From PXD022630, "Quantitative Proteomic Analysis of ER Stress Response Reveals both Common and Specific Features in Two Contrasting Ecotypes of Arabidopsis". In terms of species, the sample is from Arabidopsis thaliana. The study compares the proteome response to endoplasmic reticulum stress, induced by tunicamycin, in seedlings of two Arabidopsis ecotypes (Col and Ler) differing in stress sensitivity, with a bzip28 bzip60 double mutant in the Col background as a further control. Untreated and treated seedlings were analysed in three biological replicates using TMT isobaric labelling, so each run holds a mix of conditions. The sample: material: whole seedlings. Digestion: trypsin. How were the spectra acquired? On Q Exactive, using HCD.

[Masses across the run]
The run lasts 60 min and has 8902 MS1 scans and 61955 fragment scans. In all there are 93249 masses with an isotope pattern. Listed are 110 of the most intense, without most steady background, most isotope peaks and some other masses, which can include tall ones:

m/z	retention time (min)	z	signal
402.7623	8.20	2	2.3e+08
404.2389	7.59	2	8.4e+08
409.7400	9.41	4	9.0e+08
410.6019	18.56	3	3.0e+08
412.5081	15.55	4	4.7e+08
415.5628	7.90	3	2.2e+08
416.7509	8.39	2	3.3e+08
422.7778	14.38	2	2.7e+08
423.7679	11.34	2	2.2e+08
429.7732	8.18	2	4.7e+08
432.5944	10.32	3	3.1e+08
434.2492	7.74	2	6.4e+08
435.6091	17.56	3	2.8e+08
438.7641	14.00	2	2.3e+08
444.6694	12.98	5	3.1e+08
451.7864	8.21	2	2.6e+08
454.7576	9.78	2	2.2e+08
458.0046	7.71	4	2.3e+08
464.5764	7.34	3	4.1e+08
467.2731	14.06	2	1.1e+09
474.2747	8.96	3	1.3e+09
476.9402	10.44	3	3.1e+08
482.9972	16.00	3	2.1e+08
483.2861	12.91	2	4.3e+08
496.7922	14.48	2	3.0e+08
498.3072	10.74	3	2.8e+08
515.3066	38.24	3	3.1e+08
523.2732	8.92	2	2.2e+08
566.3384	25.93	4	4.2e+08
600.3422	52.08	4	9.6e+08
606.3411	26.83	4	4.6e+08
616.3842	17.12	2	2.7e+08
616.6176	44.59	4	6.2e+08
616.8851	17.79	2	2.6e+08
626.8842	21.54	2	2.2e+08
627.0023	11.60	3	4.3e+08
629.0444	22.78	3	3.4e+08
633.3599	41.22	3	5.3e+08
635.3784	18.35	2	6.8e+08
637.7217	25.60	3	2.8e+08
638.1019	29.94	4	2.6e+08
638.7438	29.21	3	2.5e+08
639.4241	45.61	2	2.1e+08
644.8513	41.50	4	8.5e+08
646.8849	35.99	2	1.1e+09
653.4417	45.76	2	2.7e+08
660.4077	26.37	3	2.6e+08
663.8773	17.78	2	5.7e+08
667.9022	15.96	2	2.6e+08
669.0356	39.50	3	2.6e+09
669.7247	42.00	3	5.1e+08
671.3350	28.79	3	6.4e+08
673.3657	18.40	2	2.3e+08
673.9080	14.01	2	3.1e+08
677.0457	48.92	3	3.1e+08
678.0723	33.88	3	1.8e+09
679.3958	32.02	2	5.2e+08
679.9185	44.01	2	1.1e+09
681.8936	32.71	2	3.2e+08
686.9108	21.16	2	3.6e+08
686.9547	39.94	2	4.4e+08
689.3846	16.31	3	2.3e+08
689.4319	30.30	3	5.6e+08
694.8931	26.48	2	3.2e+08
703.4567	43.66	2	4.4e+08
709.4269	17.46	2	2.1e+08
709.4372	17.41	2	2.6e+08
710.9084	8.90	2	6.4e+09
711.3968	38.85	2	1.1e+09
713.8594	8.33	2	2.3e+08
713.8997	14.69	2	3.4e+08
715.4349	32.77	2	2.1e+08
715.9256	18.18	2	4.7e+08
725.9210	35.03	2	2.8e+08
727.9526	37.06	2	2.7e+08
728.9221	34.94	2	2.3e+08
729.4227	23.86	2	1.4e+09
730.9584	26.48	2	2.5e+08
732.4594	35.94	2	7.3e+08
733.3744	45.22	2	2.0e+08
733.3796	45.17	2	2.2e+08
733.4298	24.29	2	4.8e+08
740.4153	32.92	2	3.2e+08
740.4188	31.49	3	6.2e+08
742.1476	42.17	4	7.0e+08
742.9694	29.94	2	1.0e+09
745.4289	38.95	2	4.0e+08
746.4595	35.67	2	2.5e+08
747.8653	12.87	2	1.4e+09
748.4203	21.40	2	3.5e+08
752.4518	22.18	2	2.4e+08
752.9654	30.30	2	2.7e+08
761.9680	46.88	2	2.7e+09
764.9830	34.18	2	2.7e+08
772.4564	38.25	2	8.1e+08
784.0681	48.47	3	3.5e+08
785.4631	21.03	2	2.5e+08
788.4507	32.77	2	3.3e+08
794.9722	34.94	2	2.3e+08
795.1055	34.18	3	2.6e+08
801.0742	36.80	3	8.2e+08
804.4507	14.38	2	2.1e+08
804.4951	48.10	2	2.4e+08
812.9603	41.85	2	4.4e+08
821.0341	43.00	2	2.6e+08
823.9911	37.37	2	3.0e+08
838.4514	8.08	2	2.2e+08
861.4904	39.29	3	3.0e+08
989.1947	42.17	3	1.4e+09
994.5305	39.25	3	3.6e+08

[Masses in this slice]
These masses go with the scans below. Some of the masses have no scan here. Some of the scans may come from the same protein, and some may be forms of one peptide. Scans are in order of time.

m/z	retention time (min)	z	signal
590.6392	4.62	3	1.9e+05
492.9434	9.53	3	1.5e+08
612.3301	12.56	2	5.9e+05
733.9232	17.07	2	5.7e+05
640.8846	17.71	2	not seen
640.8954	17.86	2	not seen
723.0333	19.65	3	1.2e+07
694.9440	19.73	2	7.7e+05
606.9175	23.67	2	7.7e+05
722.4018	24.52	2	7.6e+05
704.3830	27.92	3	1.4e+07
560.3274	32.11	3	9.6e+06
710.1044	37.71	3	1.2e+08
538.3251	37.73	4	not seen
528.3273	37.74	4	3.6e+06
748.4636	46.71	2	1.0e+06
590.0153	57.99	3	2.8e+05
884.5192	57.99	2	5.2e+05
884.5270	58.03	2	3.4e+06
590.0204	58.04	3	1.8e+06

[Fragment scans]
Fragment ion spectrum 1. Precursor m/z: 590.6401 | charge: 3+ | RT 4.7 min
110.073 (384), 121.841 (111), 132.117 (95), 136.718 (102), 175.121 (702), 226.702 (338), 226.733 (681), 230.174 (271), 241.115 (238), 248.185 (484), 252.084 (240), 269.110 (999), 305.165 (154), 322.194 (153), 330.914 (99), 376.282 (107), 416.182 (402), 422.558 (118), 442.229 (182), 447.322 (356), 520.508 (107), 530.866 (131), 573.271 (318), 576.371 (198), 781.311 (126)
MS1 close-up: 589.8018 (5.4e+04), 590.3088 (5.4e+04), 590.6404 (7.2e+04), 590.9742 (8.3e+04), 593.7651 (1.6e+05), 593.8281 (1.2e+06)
Putative peptide: unknown

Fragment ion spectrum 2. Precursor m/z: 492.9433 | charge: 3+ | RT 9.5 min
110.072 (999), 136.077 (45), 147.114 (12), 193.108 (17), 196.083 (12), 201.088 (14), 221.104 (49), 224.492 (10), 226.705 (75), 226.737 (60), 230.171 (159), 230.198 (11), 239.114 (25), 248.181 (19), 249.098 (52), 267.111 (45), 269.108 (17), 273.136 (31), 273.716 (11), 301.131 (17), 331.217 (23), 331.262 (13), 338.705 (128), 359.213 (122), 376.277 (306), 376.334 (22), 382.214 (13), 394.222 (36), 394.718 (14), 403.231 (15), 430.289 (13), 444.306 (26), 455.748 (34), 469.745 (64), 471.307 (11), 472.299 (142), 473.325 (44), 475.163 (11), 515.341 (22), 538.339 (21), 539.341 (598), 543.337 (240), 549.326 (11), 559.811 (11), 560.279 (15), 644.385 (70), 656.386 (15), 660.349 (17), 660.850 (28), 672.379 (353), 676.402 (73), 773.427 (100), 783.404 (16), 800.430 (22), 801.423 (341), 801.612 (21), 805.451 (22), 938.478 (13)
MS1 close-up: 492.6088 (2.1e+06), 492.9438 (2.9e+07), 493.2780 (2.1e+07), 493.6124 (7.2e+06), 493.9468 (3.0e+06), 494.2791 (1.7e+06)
Putative peptide: [TMT6plex]-ELAEEHYK[TMT6plex] [0.90]
What each peak is: Imm-H at 110.072 | Imm-Y at 136.077 | int AE at 201.088 | whole tag at 230.171 | int EH-CO at 239.114 | int EH-H2O at 249.098 | int EH at 267.111 | int HY-CO at 273.136 | int HY at 301.131 | a1 at 331.217 | y3++ at 338.705 | b1 at 359.213 | y1 at 376.277 | y4-H2O++ at 394.222 | y4-H2O++ M+1 at 394.718 | a2 at 444.306 | b6++ at 469.745 | b2 at 472.299 | a3 at 515.341 | y2 at 539.341 | b3 at 543.337 | y7++ at 559.811 | a4 at 644.385 | b4 at 672.379 | y3 at 676.402 | a5 at 773.427 | b5 at 801.423 | y4 at 805.451 | b6 at 938.478

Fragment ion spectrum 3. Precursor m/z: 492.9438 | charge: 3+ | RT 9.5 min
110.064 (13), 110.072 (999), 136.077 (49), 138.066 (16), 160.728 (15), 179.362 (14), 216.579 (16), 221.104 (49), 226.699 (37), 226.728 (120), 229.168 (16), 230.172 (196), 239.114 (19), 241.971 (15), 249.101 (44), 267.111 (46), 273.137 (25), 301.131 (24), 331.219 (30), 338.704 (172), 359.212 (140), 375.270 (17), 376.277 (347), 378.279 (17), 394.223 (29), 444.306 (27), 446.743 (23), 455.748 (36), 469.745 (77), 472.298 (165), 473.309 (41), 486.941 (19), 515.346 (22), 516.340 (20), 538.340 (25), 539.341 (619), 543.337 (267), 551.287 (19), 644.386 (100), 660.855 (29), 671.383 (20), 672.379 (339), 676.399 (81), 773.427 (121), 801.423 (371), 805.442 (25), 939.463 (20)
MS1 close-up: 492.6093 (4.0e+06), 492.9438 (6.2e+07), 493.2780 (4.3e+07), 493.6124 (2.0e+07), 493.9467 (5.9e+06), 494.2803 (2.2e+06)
The same precursor as scan 2 and at about the same time. The peaks in common include scan 2's b4, b5, b6++, y1, y2, y3, y3++ and y4.
Putative peptide: [TMT6plex]-ELAEEHYK[TMT6plex] [0.99]
What each peak is: Imm-H at 110.072 | Imm-Y at 136.077 | whole tag at 230.172 | int EH-CO at 239.114 | int EH-H2O at 249.101 | int EH at 267.111 | int HY-CO at 273.137 | int HY at 301.131 | a1 at 331.219 | y3++ at 338.704 | b1 at 359.212 | y1 at 376.277 | y4-H2O++ at 394.223 | a2 at 444.306 | b6++ at 469.745 | b2 at 472.298 | b2 M+1 at 473.309 | precursor-H2O+++ at 486.941 | a3 at 515.346 | y2 at 539.341 | b3 at 543.337 | a4 at 644.386 | b4 at 672.379 | y3 at 676.399 | a5 at 773.427 | b5 at 801.423 | y4 at 805.442

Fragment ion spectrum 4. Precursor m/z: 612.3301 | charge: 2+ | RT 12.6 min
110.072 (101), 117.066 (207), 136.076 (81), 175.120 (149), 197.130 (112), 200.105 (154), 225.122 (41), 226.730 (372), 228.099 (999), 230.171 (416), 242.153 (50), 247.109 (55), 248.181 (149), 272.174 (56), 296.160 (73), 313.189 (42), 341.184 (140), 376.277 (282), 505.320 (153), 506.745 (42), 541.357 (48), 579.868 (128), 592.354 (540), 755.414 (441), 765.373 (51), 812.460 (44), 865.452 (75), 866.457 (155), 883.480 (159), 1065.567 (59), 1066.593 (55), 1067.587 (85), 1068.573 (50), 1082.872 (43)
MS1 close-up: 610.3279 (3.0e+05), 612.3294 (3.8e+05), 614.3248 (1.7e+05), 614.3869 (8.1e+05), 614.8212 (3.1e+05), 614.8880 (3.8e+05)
Putative peptide: [Acetyl]-GQIQYSEK[TMT6plex] [0.99]
What each peak is: Imm-Y at 136.076 | a2 at 200.105 | b2 at 228.099 | whole tag at 230.171 | int QI at 242.153 | a3 at 313.189 | b3 at 341.184 | y1 at 376.277 | y2 at 505.320 | y3 at 592.354 | y4 at 755.414 | y5-NH3 at 866.457 | y5 at 883.480

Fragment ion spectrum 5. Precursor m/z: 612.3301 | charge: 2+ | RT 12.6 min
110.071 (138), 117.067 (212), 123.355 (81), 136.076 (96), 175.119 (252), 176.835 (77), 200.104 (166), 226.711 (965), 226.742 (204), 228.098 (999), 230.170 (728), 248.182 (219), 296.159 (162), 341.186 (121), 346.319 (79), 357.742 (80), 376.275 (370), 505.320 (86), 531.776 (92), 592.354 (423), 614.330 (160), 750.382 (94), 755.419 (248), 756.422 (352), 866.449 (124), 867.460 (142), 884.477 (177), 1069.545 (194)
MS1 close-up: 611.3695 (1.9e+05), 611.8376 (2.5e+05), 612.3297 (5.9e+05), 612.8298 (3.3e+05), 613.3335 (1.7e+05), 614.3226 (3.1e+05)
The same precursor as scan 4 and at about the same time. Recurring here: that scan's b2, b3, y1, y2, y3 and y4.
Putative peptide: [Acetyl]-GQIQYSEK[TMT6plex] [0.99]
What each peak is: Imm-Y at 136.076 | a2 at 200.104 | b2 at 228.098 | whole tag at 230.170 | b3 at 341.186 | y1 at 376.275 | y2 at 505.320 | y3 at 592.354 | y4 at 755.419 | y5-NH3 at 866.449

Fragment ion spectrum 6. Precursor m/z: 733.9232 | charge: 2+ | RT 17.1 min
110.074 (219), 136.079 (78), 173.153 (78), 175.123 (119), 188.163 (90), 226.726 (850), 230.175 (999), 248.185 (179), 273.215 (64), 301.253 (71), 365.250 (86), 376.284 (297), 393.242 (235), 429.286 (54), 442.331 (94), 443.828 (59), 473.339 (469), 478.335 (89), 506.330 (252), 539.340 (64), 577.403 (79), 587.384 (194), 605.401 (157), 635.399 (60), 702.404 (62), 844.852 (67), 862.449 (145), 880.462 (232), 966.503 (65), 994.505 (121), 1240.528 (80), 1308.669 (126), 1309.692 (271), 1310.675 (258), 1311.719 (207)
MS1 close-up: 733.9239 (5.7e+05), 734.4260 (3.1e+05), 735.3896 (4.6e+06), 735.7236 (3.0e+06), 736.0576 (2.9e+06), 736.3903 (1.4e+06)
Putative peptide: [TMT6plex]-YIVC[Carbamidomethyl]DNPK[TMT6plex] [0.99]
What each peak is: Imm-Y at 136.079 | whole tag at 230.175 | a1 at 365.250 | y1 at 376.284 | b1 at 393.242 | y2 at 473.339 | a2 at 478.335 | b2 at 506.330 | a3 at 577.403 | y3 at 587.384 | b3 at 605.401 | y5 at 862.449 | b5 at 880.462 | a6 at 966.503 | b6 at 994.505

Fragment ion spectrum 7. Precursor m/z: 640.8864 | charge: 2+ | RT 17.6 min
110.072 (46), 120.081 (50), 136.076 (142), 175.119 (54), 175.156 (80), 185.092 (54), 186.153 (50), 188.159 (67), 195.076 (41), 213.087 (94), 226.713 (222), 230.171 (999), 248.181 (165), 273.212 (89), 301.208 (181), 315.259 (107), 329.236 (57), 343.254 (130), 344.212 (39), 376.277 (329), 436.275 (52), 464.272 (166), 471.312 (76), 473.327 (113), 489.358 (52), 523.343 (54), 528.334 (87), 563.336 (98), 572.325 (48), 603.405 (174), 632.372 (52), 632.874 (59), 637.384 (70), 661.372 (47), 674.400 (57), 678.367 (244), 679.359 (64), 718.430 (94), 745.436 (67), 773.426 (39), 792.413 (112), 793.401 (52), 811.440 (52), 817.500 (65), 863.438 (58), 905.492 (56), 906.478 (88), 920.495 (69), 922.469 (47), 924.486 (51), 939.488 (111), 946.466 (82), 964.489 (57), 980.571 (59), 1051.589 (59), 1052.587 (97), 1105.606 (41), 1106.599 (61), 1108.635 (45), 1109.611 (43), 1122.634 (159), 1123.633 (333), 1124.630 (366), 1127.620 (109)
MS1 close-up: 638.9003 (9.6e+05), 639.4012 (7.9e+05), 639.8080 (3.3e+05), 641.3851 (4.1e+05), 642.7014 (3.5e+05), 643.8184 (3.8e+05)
Putative peptide: [TMT6plex]-AYVDNLK[TMT6plex] [0.90]
What each peak is: Imm-Y at 136.076 | whole tag at 230.171 | a1 at 273.212 | b1 at 301.208 | y1 at 376.277 | a2 at 436.275 | b2 at 464.272 | y2 at 489.358 | b3 at 563.336 | y3 at 603.405 | precursor-NH3++ at 632.372 | precursor-NH3++ M+1 at 632.874 | b4 at 678.367 | b4 M+1 at 679.359 | y4 at 718.430 | b5 at 792.413 | y5 at 817.500 | b6 at 905.492 | y6 at 980.571

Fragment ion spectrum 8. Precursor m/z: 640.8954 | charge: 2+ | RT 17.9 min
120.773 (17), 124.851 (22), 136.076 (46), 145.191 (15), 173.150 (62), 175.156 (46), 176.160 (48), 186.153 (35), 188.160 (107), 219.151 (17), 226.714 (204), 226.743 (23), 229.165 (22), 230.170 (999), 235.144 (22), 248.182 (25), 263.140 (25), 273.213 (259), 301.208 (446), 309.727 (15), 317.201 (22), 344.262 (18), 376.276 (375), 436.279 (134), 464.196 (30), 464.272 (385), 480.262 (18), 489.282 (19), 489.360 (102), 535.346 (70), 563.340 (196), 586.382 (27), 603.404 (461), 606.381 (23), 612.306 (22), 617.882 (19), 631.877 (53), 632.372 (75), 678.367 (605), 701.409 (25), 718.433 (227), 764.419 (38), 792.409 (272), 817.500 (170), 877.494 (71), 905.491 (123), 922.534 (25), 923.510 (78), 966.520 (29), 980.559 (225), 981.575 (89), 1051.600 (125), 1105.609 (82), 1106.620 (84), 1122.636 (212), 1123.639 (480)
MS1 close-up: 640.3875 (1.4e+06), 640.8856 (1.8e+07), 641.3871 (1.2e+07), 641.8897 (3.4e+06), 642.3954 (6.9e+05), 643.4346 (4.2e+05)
The same precursor as scan 7 and at about the same time. Shared peaks include scan 7's b5, b6, y1, y2, y3, y4, y5 and y6.
Putative peptide: [TMT6plex]-AYVDNLK[TMT6plex] [0.99]
What each peak is: Imm-Y at 136.076 | whole tag at 230.170 | int YV-CO at 235.144 | int YV at 263.140 | a1 at 273.213 | b1 at 301.208 | y1 at 376.276 | a2 at 436.279 | b2 at 464.272 | y2 at 489.360 | a3 at 535.346 | b3 at 563.340 | y3-NH3 at 586.382 | y3 at 603.404 | precursor-H2O++ at 631.877 | precursor-NH3++ at 632.372 | b4 at 678.367 | y4-NH3 at 701.409 | y4 at 718.433 | a5 at 764.419 | b5 at 792.409 | y5 at 817.500 | a6 at 877.494 | b6 at 905.491 | y6 at 980.559 | y6 M+1 at 981.575

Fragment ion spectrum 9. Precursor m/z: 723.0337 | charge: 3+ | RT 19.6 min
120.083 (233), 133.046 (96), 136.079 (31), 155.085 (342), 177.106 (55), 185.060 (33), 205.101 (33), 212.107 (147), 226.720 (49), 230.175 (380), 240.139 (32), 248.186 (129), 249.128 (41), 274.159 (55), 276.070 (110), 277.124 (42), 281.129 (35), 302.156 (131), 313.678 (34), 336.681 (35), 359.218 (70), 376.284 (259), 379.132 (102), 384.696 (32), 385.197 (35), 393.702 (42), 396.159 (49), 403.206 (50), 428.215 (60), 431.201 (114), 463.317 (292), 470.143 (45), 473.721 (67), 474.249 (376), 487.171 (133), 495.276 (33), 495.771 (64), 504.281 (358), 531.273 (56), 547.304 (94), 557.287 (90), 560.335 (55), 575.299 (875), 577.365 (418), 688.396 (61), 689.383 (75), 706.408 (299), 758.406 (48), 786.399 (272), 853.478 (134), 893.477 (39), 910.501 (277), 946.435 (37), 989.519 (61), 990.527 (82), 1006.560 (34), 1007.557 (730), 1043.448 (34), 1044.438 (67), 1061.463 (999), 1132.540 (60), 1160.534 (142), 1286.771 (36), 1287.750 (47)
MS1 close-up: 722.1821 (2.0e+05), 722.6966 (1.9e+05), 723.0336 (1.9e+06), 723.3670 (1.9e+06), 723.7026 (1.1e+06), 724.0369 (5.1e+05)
Putative peptide: [TMT6plex]-EDTPNC[Carbamidomethyl]DVPGFENSK[TMT6plex] [0.99]
What each peak is: Imm-F at 120.083 | Imm-C(cam) at 133.046 | int PG at 155.085 | int GF-CO at 177.106 | int GF at 205.101 | int PN at 212.107 | whole tag at 230.175 | int FE-CO at 249.128 | int C[Carbamidomethyl]D at 276.070 | int FE at 277.124 | int PGF at 302.156 | b1 at 359.218 | y1 at 376.284 | int PGFE at 431.201 | y2 at 463.317 | b2 at 474.249 | int PNC[Carbamidomethyl]D at 487.171 | y7-H2O++ at 495.276 | y7-NH3++ at 495.771 | y7++ at 504.281 | a3 at 547.304 | b3-H2O at 557.287 | y3-NH3 at 560.335 | b3 at 575.299 | y3 at 577.365 | y4-H2O at 688.396 | y4-NH3 at 689.383 | y4 at 706.408 | a5 at 758.406 | b5 at 786.399 | y5 at 853.478 | y6-NH3 at 893.477 | y6 at 910.501 | b6 at 946.435 | y7-NH3 at 990.527 | y7 at 1007.557 | b7-H2O at 1043.448 | b7-NH3 at 1044.438 | b7 at 1061.463 | a8 at 1132.540 | b8 at 1160.534

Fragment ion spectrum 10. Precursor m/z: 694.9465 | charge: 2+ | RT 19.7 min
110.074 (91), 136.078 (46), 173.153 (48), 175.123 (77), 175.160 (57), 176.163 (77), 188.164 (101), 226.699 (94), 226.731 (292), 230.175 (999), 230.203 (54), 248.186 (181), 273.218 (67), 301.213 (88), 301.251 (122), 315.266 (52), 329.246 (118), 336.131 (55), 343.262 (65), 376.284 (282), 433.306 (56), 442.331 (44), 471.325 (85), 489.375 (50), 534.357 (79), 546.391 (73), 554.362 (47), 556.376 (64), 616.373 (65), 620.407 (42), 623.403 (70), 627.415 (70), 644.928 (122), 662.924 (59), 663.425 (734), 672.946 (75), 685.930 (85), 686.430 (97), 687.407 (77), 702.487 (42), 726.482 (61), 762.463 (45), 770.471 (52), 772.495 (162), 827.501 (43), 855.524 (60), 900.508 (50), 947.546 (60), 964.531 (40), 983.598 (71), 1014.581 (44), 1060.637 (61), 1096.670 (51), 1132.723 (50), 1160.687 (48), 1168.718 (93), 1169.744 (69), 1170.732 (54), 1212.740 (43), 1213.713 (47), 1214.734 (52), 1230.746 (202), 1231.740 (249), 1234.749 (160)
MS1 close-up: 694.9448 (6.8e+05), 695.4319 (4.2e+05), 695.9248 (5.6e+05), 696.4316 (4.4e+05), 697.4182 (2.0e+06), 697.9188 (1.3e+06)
Putative peptide: none found

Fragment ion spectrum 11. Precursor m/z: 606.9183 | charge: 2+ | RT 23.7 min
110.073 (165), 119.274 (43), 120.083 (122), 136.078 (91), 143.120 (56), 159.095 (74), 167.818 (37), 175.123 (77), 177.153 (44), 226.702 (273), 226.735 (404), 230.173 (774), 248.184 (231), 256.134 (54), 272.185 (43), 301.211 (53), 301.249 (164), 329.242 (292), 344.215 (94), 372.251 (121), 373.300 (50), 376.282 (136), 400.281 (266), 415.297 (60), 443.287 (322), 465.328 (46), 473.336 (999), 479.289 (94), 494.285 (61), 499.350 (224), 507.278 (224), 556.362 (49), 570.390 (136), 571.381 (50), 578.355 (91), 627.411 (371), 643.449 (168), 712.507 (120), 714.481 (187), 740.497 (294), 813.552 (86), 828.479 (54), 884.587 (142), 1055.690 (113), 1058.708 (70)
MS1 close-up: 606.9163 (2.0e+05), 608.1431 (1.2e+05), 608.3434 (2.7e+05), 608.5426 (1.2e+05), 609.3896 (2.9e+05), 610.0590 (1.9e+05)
Putative peptide: [TMT6plex]-VAVAGIPK[TMT6plex] [0.99]
What each peak is: whole tag at 230.173 | a1 at 301.249 | b1 at 329.242 | y1 at 376.282 | b2 at 400.281 | y2 at 473.336 | b3 at 499.350 | b4 at 570.390 | b5 at 627.411 | y4 at 643.449 | a6 at 712.507 | y5 at 714.481 | b6 at 740.497 | y6 at 813.552 | y7 at 884.587

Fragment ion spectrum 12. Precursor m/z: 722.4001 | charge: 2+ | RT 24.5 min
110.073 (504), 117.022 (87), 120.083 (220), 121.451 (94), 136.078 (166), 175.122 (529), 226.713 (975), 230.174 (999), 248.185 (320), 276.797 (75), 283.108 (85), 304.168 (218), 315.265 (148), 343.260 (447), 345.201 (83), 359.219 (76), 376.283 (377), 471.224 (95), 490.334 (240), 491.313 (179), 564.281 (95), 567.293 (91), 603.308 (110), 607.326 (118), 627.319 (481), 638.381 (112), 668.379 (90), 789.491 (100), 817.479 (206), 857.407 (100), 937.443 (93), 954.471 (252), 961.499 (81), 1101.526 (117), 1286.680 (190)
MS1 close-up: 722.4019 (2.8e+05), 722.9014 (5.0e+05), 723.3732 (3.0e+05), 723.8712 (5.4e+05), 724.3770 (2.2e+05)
Putative peptide: [TMT6plex]-LFPTEPPEER [0.98]
What each peak is: Imm-F at 120.083 | y1 at 175.122 | whole tag at 230.174 | y2 at 304.168 | a1 at 315.265 | b1 at 343.260 | b2 at 490.334 | y5 at 627.319 | a5 at 789.491 | b5 at 817.479 | y7 at 857.407 | y8-NH3 at 937.443 | y8 at 954.471 | y9 at 1101.526

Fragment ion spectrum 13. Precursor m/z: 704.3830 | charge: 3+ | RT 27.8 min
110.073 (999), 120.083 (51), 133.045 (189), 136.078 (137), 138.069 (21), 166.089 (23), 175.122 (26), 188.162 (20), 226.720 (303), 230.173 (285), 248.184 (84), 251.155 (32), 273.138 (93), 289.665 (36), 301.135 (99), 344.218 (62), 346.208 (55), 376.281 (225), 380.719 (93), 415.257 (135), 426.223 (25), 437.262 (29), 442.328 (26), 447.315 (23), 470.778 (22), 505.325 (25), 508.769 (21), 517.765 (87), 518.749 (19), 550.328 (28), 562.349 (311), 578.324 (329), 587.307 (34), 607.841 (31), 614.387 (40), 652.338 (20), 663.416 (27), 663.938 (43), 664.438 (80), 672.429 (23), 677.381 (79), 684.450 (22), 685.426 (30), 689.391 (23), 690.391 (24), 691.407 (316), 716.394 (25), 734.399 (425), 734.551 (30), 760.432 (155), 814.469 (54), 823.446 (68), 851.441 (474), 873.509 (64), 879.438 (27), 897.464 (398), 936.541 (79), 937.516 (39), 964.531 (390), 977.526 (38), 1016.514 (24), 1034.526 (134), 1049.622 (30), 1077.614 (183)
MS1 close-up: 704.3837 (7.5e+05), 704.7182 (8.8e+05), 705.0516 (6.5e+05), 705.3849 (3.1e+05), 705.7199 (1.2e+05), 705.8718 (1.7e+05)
Putative peptide: [TMT6plex]-NAYIC[Carbamidomethyl]LIHYGDGEK[TMT6plex] [0.99]
What each peak is: Imm-H at 110.073 | Imm-C(cam) at 133.045 | Imm-Y at 136.078 | whole tag at 230.173 | int IH at 251.155 | int HY-CO at 273.138 | int HY at 301.135 | b1 at 344.218 | y1 at 376.281 | b2 at 415.257 | y2 at 505.325 | y7++ at 517.765 | a3 at 550.328 | y3 at 562.349 | b3 at 578.324 | b8++ at 607.841 | a4 at 663.416 | y4 at 677.381 | b4 at 691.407 | y5-H2O at 716.394 | y5 at 734.399 | a5 at 823.446 | b5 at 851.441 | y6 at 897.464 | a6 at 936.541 | b6 at 964.531 | y7-H2O at 1016.514 | y7 at 1034.526 | a7 at 1049.622 | b7 at 1077.614

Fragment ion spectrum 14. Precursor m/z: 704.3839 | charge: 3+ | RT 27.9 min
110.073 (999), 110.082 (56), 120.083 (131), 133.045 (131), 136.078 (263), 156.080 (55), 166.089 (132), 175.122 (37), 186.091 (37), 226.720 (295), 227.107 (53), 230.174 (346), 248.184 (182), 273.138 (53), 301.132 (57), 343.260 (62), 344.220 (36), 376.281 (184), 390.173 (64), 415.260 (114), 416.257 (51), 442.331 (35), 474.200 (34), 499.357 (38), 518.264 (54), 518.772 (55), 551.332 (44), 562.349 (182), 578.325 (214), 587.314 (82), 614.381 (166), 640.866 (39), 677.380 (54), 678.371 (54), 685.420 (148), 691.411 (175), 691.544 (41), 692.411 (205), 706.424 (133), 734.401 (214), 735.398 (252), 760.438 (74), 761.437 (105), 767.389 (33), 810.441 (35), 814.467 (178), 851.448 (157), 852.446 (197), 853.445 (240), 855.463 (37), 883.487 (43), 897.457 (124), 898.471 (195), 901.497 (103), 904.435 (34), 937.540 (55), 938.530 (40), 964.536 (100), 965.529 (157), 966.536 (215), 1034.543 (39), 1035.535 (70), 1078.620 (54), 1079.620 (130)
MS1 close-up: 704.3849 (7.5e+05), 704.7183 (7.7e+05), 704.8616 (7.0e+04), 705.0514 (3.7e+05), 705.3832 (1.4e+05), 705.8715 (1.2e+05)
The same precursor as scan 13 and at about the same time. Shared peaks include scan 13's b5, b6, y1, y3, y4, y5, y6 and y7.
Putative peptide: [TMT6plex]-NAYIC[Carbamidomethyl]LIHYGDGEK[TMT6plex] [0.99]
What each peak is: Imm-H at 110.073 | Imm-C(cam) at 133.045 | Imm-Y at 136.078 | whole tag at 230.174 | b1 at 344.220 | y1 at 376.281 | b2 at 415.260 | b2 M+1 at 416.257 | y3 at 562.349 | b3 at 578.325 | y4 at 677.380 | b4 at 691.411 | y5 at 734.401 | b5 at 851.448 | y6 at 897.457 | b6 at 964.536 | y7 at 1034.543

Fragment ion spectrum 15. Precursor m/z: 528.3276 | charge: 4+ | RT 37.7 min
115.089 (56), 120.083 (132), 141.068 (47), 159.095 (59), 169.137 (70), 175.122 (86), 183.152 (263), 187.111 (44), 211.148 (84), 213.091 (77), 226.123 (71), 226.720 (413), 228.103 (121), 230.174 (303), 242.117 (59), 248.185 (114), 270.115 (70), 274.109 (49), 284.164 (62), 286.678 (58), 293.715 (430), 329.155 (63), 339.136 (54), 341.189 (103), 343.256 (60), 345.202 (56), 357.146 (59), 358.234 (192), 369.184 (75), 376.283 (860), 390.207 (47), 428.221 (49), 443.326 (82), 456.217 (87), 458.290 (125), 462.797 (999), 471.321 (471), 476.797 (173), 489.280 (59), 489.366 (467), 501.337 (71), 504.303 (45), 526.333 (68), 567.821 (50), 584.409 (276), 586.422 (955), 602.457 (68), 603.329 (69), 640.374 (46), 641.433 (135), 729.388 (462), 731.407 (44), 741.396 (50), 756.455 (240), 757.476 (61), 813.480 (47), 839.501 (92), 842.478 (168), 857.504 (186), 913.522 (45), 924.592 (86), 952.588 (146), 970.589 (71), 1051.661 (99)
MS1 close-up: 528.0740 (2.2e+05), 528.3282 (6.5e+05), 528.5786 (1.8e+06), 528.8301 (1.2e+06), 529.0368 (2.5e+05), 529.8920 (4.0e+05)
Putative peptide: no reliable match

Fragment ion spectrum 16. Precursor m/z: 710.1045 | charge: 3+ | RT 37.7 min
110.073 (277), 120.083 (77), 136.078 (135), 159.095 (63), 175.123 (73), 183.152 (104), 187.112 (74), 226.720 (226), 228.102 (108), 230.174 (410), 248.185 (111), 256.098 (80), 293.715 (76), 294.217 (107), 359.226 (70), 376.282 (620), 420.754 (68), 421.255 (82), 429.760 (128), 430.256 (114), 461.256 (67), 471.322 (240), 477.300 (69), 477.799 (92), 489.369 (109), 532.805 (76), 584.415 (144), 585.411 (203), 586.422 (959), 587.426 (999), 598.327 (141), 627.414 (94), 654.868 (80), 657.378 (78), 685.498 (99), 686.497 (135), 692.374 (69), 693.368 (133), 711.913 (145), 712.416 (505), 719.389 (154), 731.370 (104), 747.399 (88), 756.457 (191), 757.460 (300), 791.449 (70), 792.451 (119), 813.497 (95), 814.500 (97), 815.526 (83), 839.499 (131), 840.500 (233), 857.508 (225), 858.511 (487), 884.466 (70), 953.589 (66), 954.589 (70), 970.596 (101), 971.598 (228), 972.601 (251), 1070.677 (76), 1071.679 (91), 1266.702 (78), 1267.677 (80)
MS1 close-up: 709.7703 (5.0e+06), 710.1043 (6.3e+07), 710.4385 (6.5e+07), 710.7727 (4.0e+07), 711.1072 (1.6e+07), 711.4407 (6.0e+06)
Putative peptide: [TMT6plex]-GAIIGDTIVSGTEVPIK[TMT6plex] [0.99]
What each peak is: whole tag at 230.174 | y3++ at 293.715 | y1 at 376.282 | b3 at 471.322 | y7-H2O++ at 477.799 | y2 at 489.369 | b4 at 584.415 | y3 at 586.422 | y4 at 685.498 | b6 at 756.457 | b7-H2O at 839.499 | b7 at 857.508 | y7-H2O at 954.589 | b8 at 970.596 | y7 at 972.601

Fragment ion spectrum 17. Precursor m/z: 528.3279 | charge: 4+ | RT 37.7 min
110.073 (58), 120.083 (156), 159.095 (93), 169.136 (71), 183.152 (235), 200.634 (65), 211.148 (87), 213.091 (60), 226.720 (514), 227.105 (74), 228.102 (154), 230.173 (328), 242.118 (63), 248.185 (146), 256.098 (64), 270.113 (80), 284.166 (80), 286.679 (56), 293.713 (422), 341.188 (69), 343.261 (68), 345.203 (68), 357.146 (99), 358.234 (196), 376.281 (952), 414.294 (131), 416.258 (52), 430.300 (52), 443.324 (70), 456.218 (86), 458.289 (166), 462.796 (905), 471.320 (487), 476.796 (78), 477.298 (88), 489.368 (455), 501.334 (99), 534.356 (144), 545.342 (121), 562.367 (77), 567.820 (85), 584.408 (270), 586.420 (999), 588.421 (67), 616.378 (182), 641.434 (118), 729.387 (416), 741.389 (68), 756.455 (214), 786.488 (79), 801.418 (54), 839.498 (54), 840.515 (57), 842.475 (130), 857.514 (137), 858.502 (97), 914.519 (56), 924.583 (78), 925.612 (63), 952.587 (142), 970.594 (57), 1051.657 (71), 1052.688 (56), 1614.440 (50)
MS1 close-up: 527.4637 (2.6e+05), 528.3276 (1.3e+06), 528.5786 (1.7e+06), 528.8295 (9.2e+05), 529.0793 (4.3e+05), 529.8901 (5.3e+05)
Putative peptide: unknown

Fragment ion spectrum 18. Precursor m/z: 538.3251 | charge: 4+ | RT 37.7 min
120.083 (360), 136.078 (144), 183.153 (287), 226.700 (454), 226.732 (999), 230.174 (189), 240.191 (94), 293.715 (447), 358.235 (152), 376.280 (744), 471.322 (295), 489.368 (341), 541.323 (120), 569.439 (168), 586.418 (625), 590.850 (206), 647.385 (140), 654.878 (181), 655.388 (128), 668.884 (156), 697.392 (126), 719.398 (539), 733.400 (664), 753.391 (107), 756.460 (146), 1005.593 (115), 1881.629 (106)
Compared with scan 16, the neutral mass is about 21.98 Da heavier. Shared peaks include that scan's b3, b6, y1, y2, y3 and y3++.
Putative peptide: [TMT6plex]-GAIIGDTIVSGTEVPIK[TMT6plex] plus a sodium ion in place of a proton (+21.982 Da), site not determined [0.90]
What each peak is: whole tag at 230.174 | y3++ at 293.715 | b2 at 358.235 | y1 at 376.280 | b3 at 471.322 | y2 at 489.368 | y8++ at 541.323 | y3 at 586.418 | y9++ at 590.850 | y10++ at 647.385 | b6 at 756.460

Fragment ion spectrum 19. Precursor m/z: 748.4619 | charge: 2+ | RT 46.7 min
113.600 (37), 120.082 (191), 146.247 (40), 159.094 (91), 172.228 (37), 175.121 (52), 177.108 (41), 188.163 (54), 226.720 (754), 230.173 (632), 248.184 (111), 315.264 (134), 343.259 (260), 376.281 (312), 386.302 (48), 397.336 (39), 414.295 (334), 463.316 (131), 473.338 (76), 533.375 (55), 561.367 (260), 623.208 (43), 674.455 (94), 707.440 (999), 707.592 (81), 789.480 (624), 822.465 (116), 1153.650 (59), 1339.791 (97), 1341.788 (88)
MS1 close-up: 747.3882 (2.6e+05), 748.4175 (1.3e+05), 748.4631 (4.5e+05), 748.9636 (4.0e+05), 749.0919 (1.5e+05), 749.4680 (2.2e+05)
Putative peptide: [TMT6plex]-LAFIDPFSK[TMT6plex] [0.99]
What each peak is: Imm-F at 120.082 | whole tag at 230.173 | a1 at 315.264 | b1 at 343.259 | y1 at 376.281 | a2 at 386.302 | b2 at 414.295 | y2 at 463.316 | a3 at 533.375 | b3 at 561.367 | b4 at 674.455 | y4 at 707.440 | b5 at 789.480 | y5 at 822.465 | y8 at 1153.650

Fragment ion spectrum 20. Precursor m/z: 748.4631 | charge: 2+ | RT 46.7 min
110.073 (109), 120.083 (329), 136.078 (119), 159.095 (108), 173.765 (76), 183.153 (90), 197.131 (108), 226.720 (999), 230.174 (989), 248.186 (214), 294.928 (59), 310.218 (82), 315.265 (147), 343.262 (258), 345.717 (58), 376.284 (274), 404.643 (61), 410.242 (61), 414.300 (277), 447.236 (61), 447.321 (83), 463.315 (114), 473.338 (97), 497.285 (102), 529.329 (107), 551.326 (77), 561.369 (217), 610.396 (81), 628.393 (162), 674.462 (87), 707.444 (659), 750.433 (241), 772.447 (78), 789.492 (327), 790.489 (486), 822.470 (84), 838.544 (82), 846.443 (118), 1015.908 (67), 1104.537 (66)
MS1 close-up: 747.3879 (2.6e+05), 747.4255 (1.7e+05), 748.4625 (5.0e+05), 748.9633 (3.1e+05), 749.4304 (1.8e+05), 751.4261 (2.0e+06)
Same precursor as scan 19 and at about the same time. Recurring here: that scan's b2, b3, b4, b5, y1, y2, y4 and y5.
Putative peptide: [TMT6plex]-LAFIDPFSK[TMT6plex] [0.99]
What each peak is: Imm-F at 120.083 | whole tag at 230.174 | a1 at 315.265 | b1 at 343.262 | y4-NH3++ at 345.717 | y1 at 376.284 | b2 at 414.300 | int AFID at 447.236 | y2 at 463.315 | b3 at 561.369 | y3 at 610.396 | b4 at 674.462 | y4 at 707.444 | b5 at 789.492 | y5 at 822.470

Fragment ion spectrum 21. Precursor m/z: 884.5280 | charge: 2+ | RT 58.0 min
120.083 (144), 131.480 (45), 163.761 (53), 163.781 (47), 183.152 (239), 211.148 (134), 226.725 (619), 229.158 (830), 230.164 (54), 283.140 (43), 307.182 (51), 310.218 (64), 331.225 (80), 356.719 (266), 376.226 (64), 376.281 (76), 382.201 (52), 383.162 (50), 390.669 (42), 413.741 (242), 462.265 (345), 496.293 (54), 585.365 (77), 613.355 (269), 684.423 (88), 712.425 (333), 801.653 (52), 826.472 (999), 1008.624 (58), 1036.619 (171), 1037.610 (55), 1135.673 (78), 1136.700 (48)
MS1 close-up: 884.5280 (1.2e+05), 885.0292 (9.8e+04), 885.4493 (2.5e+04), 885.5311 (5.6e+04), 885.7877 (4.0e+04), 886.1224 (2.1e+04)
Putative peptide: [TMT6plex]-TPNAVNPLVLGSFPL [0.99]
What each peak is: Imm-F at 120.083 | y2-H2O at 211.148 | y2 at 229.158 | y2 M+1 at 230.164 | int PNA at 283.140 | int PLV at 310.218 | b1 at 331.225 | y3 at 376.226 | a4 at 585.365 | b4 at 613.355 | a5 at 684.423 | b5 at 712.425 | b6 at 826.472 | a8 at 1008.624 | b8 at 1036.619 | b8 M+1 at 1037.610 | b9 at 1135.673

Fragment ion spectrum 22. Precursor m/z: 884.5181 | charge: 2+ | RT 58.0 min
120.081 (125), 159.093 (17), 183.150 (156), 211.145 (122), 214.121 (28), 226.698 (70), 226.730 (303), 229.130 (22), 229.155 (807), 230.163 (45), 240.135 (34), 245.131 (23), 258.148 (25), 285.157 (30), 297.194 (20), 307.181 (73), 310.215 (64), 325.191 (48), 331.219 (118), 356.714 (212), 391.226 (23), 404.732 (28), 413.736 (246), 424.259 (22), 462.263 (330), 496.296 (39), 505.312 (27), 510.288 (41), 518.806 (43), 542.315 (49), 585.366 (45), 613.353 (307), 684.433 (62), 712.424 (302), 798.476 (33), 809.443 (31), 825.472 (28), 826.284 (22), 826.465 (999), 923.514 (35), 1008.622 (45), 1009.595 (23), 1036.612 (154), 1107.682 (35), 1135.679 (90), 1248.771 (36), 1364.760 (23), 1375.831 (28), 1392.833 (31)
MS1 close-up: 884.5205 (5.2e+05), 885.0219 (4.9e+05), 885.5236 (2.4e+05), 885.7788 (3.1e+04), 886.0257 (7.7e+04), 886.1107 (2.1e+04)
The same precursor as scan 21 and at about the same time. The peaks in common include scan 21's b1, b4, b5, b6, b8, b9 and y2.
Putative peptide: [TMT6plex]-TPNAVNPLVLGSFPL [0.90]
What each peak is: Imm-F at 120.081 | y2-H2O at 211.145 | int VN at 214.121 | y2 at 229.155 | y2 M+1 at 230.163 | int LGS-H2O at 240.135 | int FP at 245.131 | int LGS at 258.148 | int NAV at 285.157 | int PLV at 310.215 | int NPL at 325.191 | b1 at 331.219 | int VNPL at 424.259 | b3 at 542.315 | a4 at 585.366 | b4 at 613.353 | a5 at 684.433 | b5 at 712.424 | a6 at 798.476 | b6-NH3 at 809.443 | b6 at 826.465 | b7 at 923.514 | a8 at 1008.622 | b8 at 1036.612 | a9 at 1107.682 | b9 at 1135.679 | b10 at 1248.771 | b12 at 1392.833

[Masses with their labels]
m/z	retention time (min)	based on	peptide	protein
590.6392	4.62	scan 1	unlabelled	-
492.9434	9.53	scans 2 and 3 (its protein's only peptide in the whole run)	[TMT6plex]-ELAEEHYK[TMT6plex]	NDPK2 (rests on one peptide)
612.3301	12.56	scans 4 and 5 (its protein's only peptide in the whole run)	[Acetyl]-GQIQYSEK[TMT6plex]	CKS1 (rests on one peptide)
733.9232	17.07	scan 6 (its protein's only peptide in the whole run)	[TMT6plex]-YIVC[Carbamidomethyl]DNPK[TMT6plex]	At5g03610 (rests on one peptide)
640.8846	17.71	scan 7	[TMT6plex]-AYVDNLK[TMT6plex]	FSD1
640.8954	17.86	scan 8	[TMT6plex]-AYVDNLK[TMT6plex]	FSD1
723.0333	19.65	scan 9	[TMT6plex]-EDTPNC[Carbamidomethyl]DVPGFENSK[TMT6plex]	protein-synthesizing GTPase (A0A384KBB6)
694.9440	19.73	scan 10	unlabelled	-
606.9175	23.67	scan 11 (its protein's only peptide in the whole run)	[TMT6plex]-VAVAGIPK[TMT6plex]	PFK6 (or a close relative) (rests on one peptide)
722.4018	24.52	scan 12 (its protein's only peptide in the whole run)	[TMT6plex]-LFPTEPPEER	PSD1 (rests on one peptide)
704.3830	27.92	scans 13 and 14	[TMT6plex]-NAYIC[Carbamidomethyl]LIHYGDGEK[TMT6plex]	rpl2-A
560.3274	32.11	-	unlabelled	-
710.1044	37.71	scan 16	[TMT6plex]-GAIIGDTIVSGTEVPIK[TMT6plex]	rpl2-A
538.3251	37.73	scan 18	[TMT6plex]-GAIIGDTIVSGTEVPIK[TMT6plex] and a sodium ion in place of a proton (+21.982 Da), position not fixed by the fragments	rpl2-A
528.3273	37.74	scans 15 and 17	unlabelled	-
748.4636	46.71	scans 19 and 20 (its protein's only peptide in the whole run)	[TMT6plex]-LAFIDPFSK[TMT6plex]	Non-lysosomal glucosylceramidase (A0A5S9YEW5) (rests on one peptide)
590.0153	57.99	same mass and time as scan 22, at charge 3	[TMT6plex]-TPNAVNPLVLGSFPL	FSD1
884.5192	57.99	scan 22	[TMT6plex]-TPNAVNPLVLGSFPL	FSD1
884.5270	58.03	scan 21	[TMT6plex]-TPNAVNPLVLGSFPL	FSD1
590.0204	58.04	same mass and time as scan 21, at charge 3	[TMT6plex]-TPNAVNPLVLGSFPL	FSD1

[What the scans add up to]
- Scans 7, 8, 21 and 22: 2 peptides of Superoxide dismutase [Fe] 1, chloroplastic (FSD1, P21276). These scans cover residues 42-48 and 151-165 of its 212 residues.
- Scans 13, 14, 16 and 18: 2 peptides of Large ribosomal subunit protein uL2cz/uL2cy (rpl2-A, P56791). These scans cover residues 86-99 and 107-123 of its 274 residues.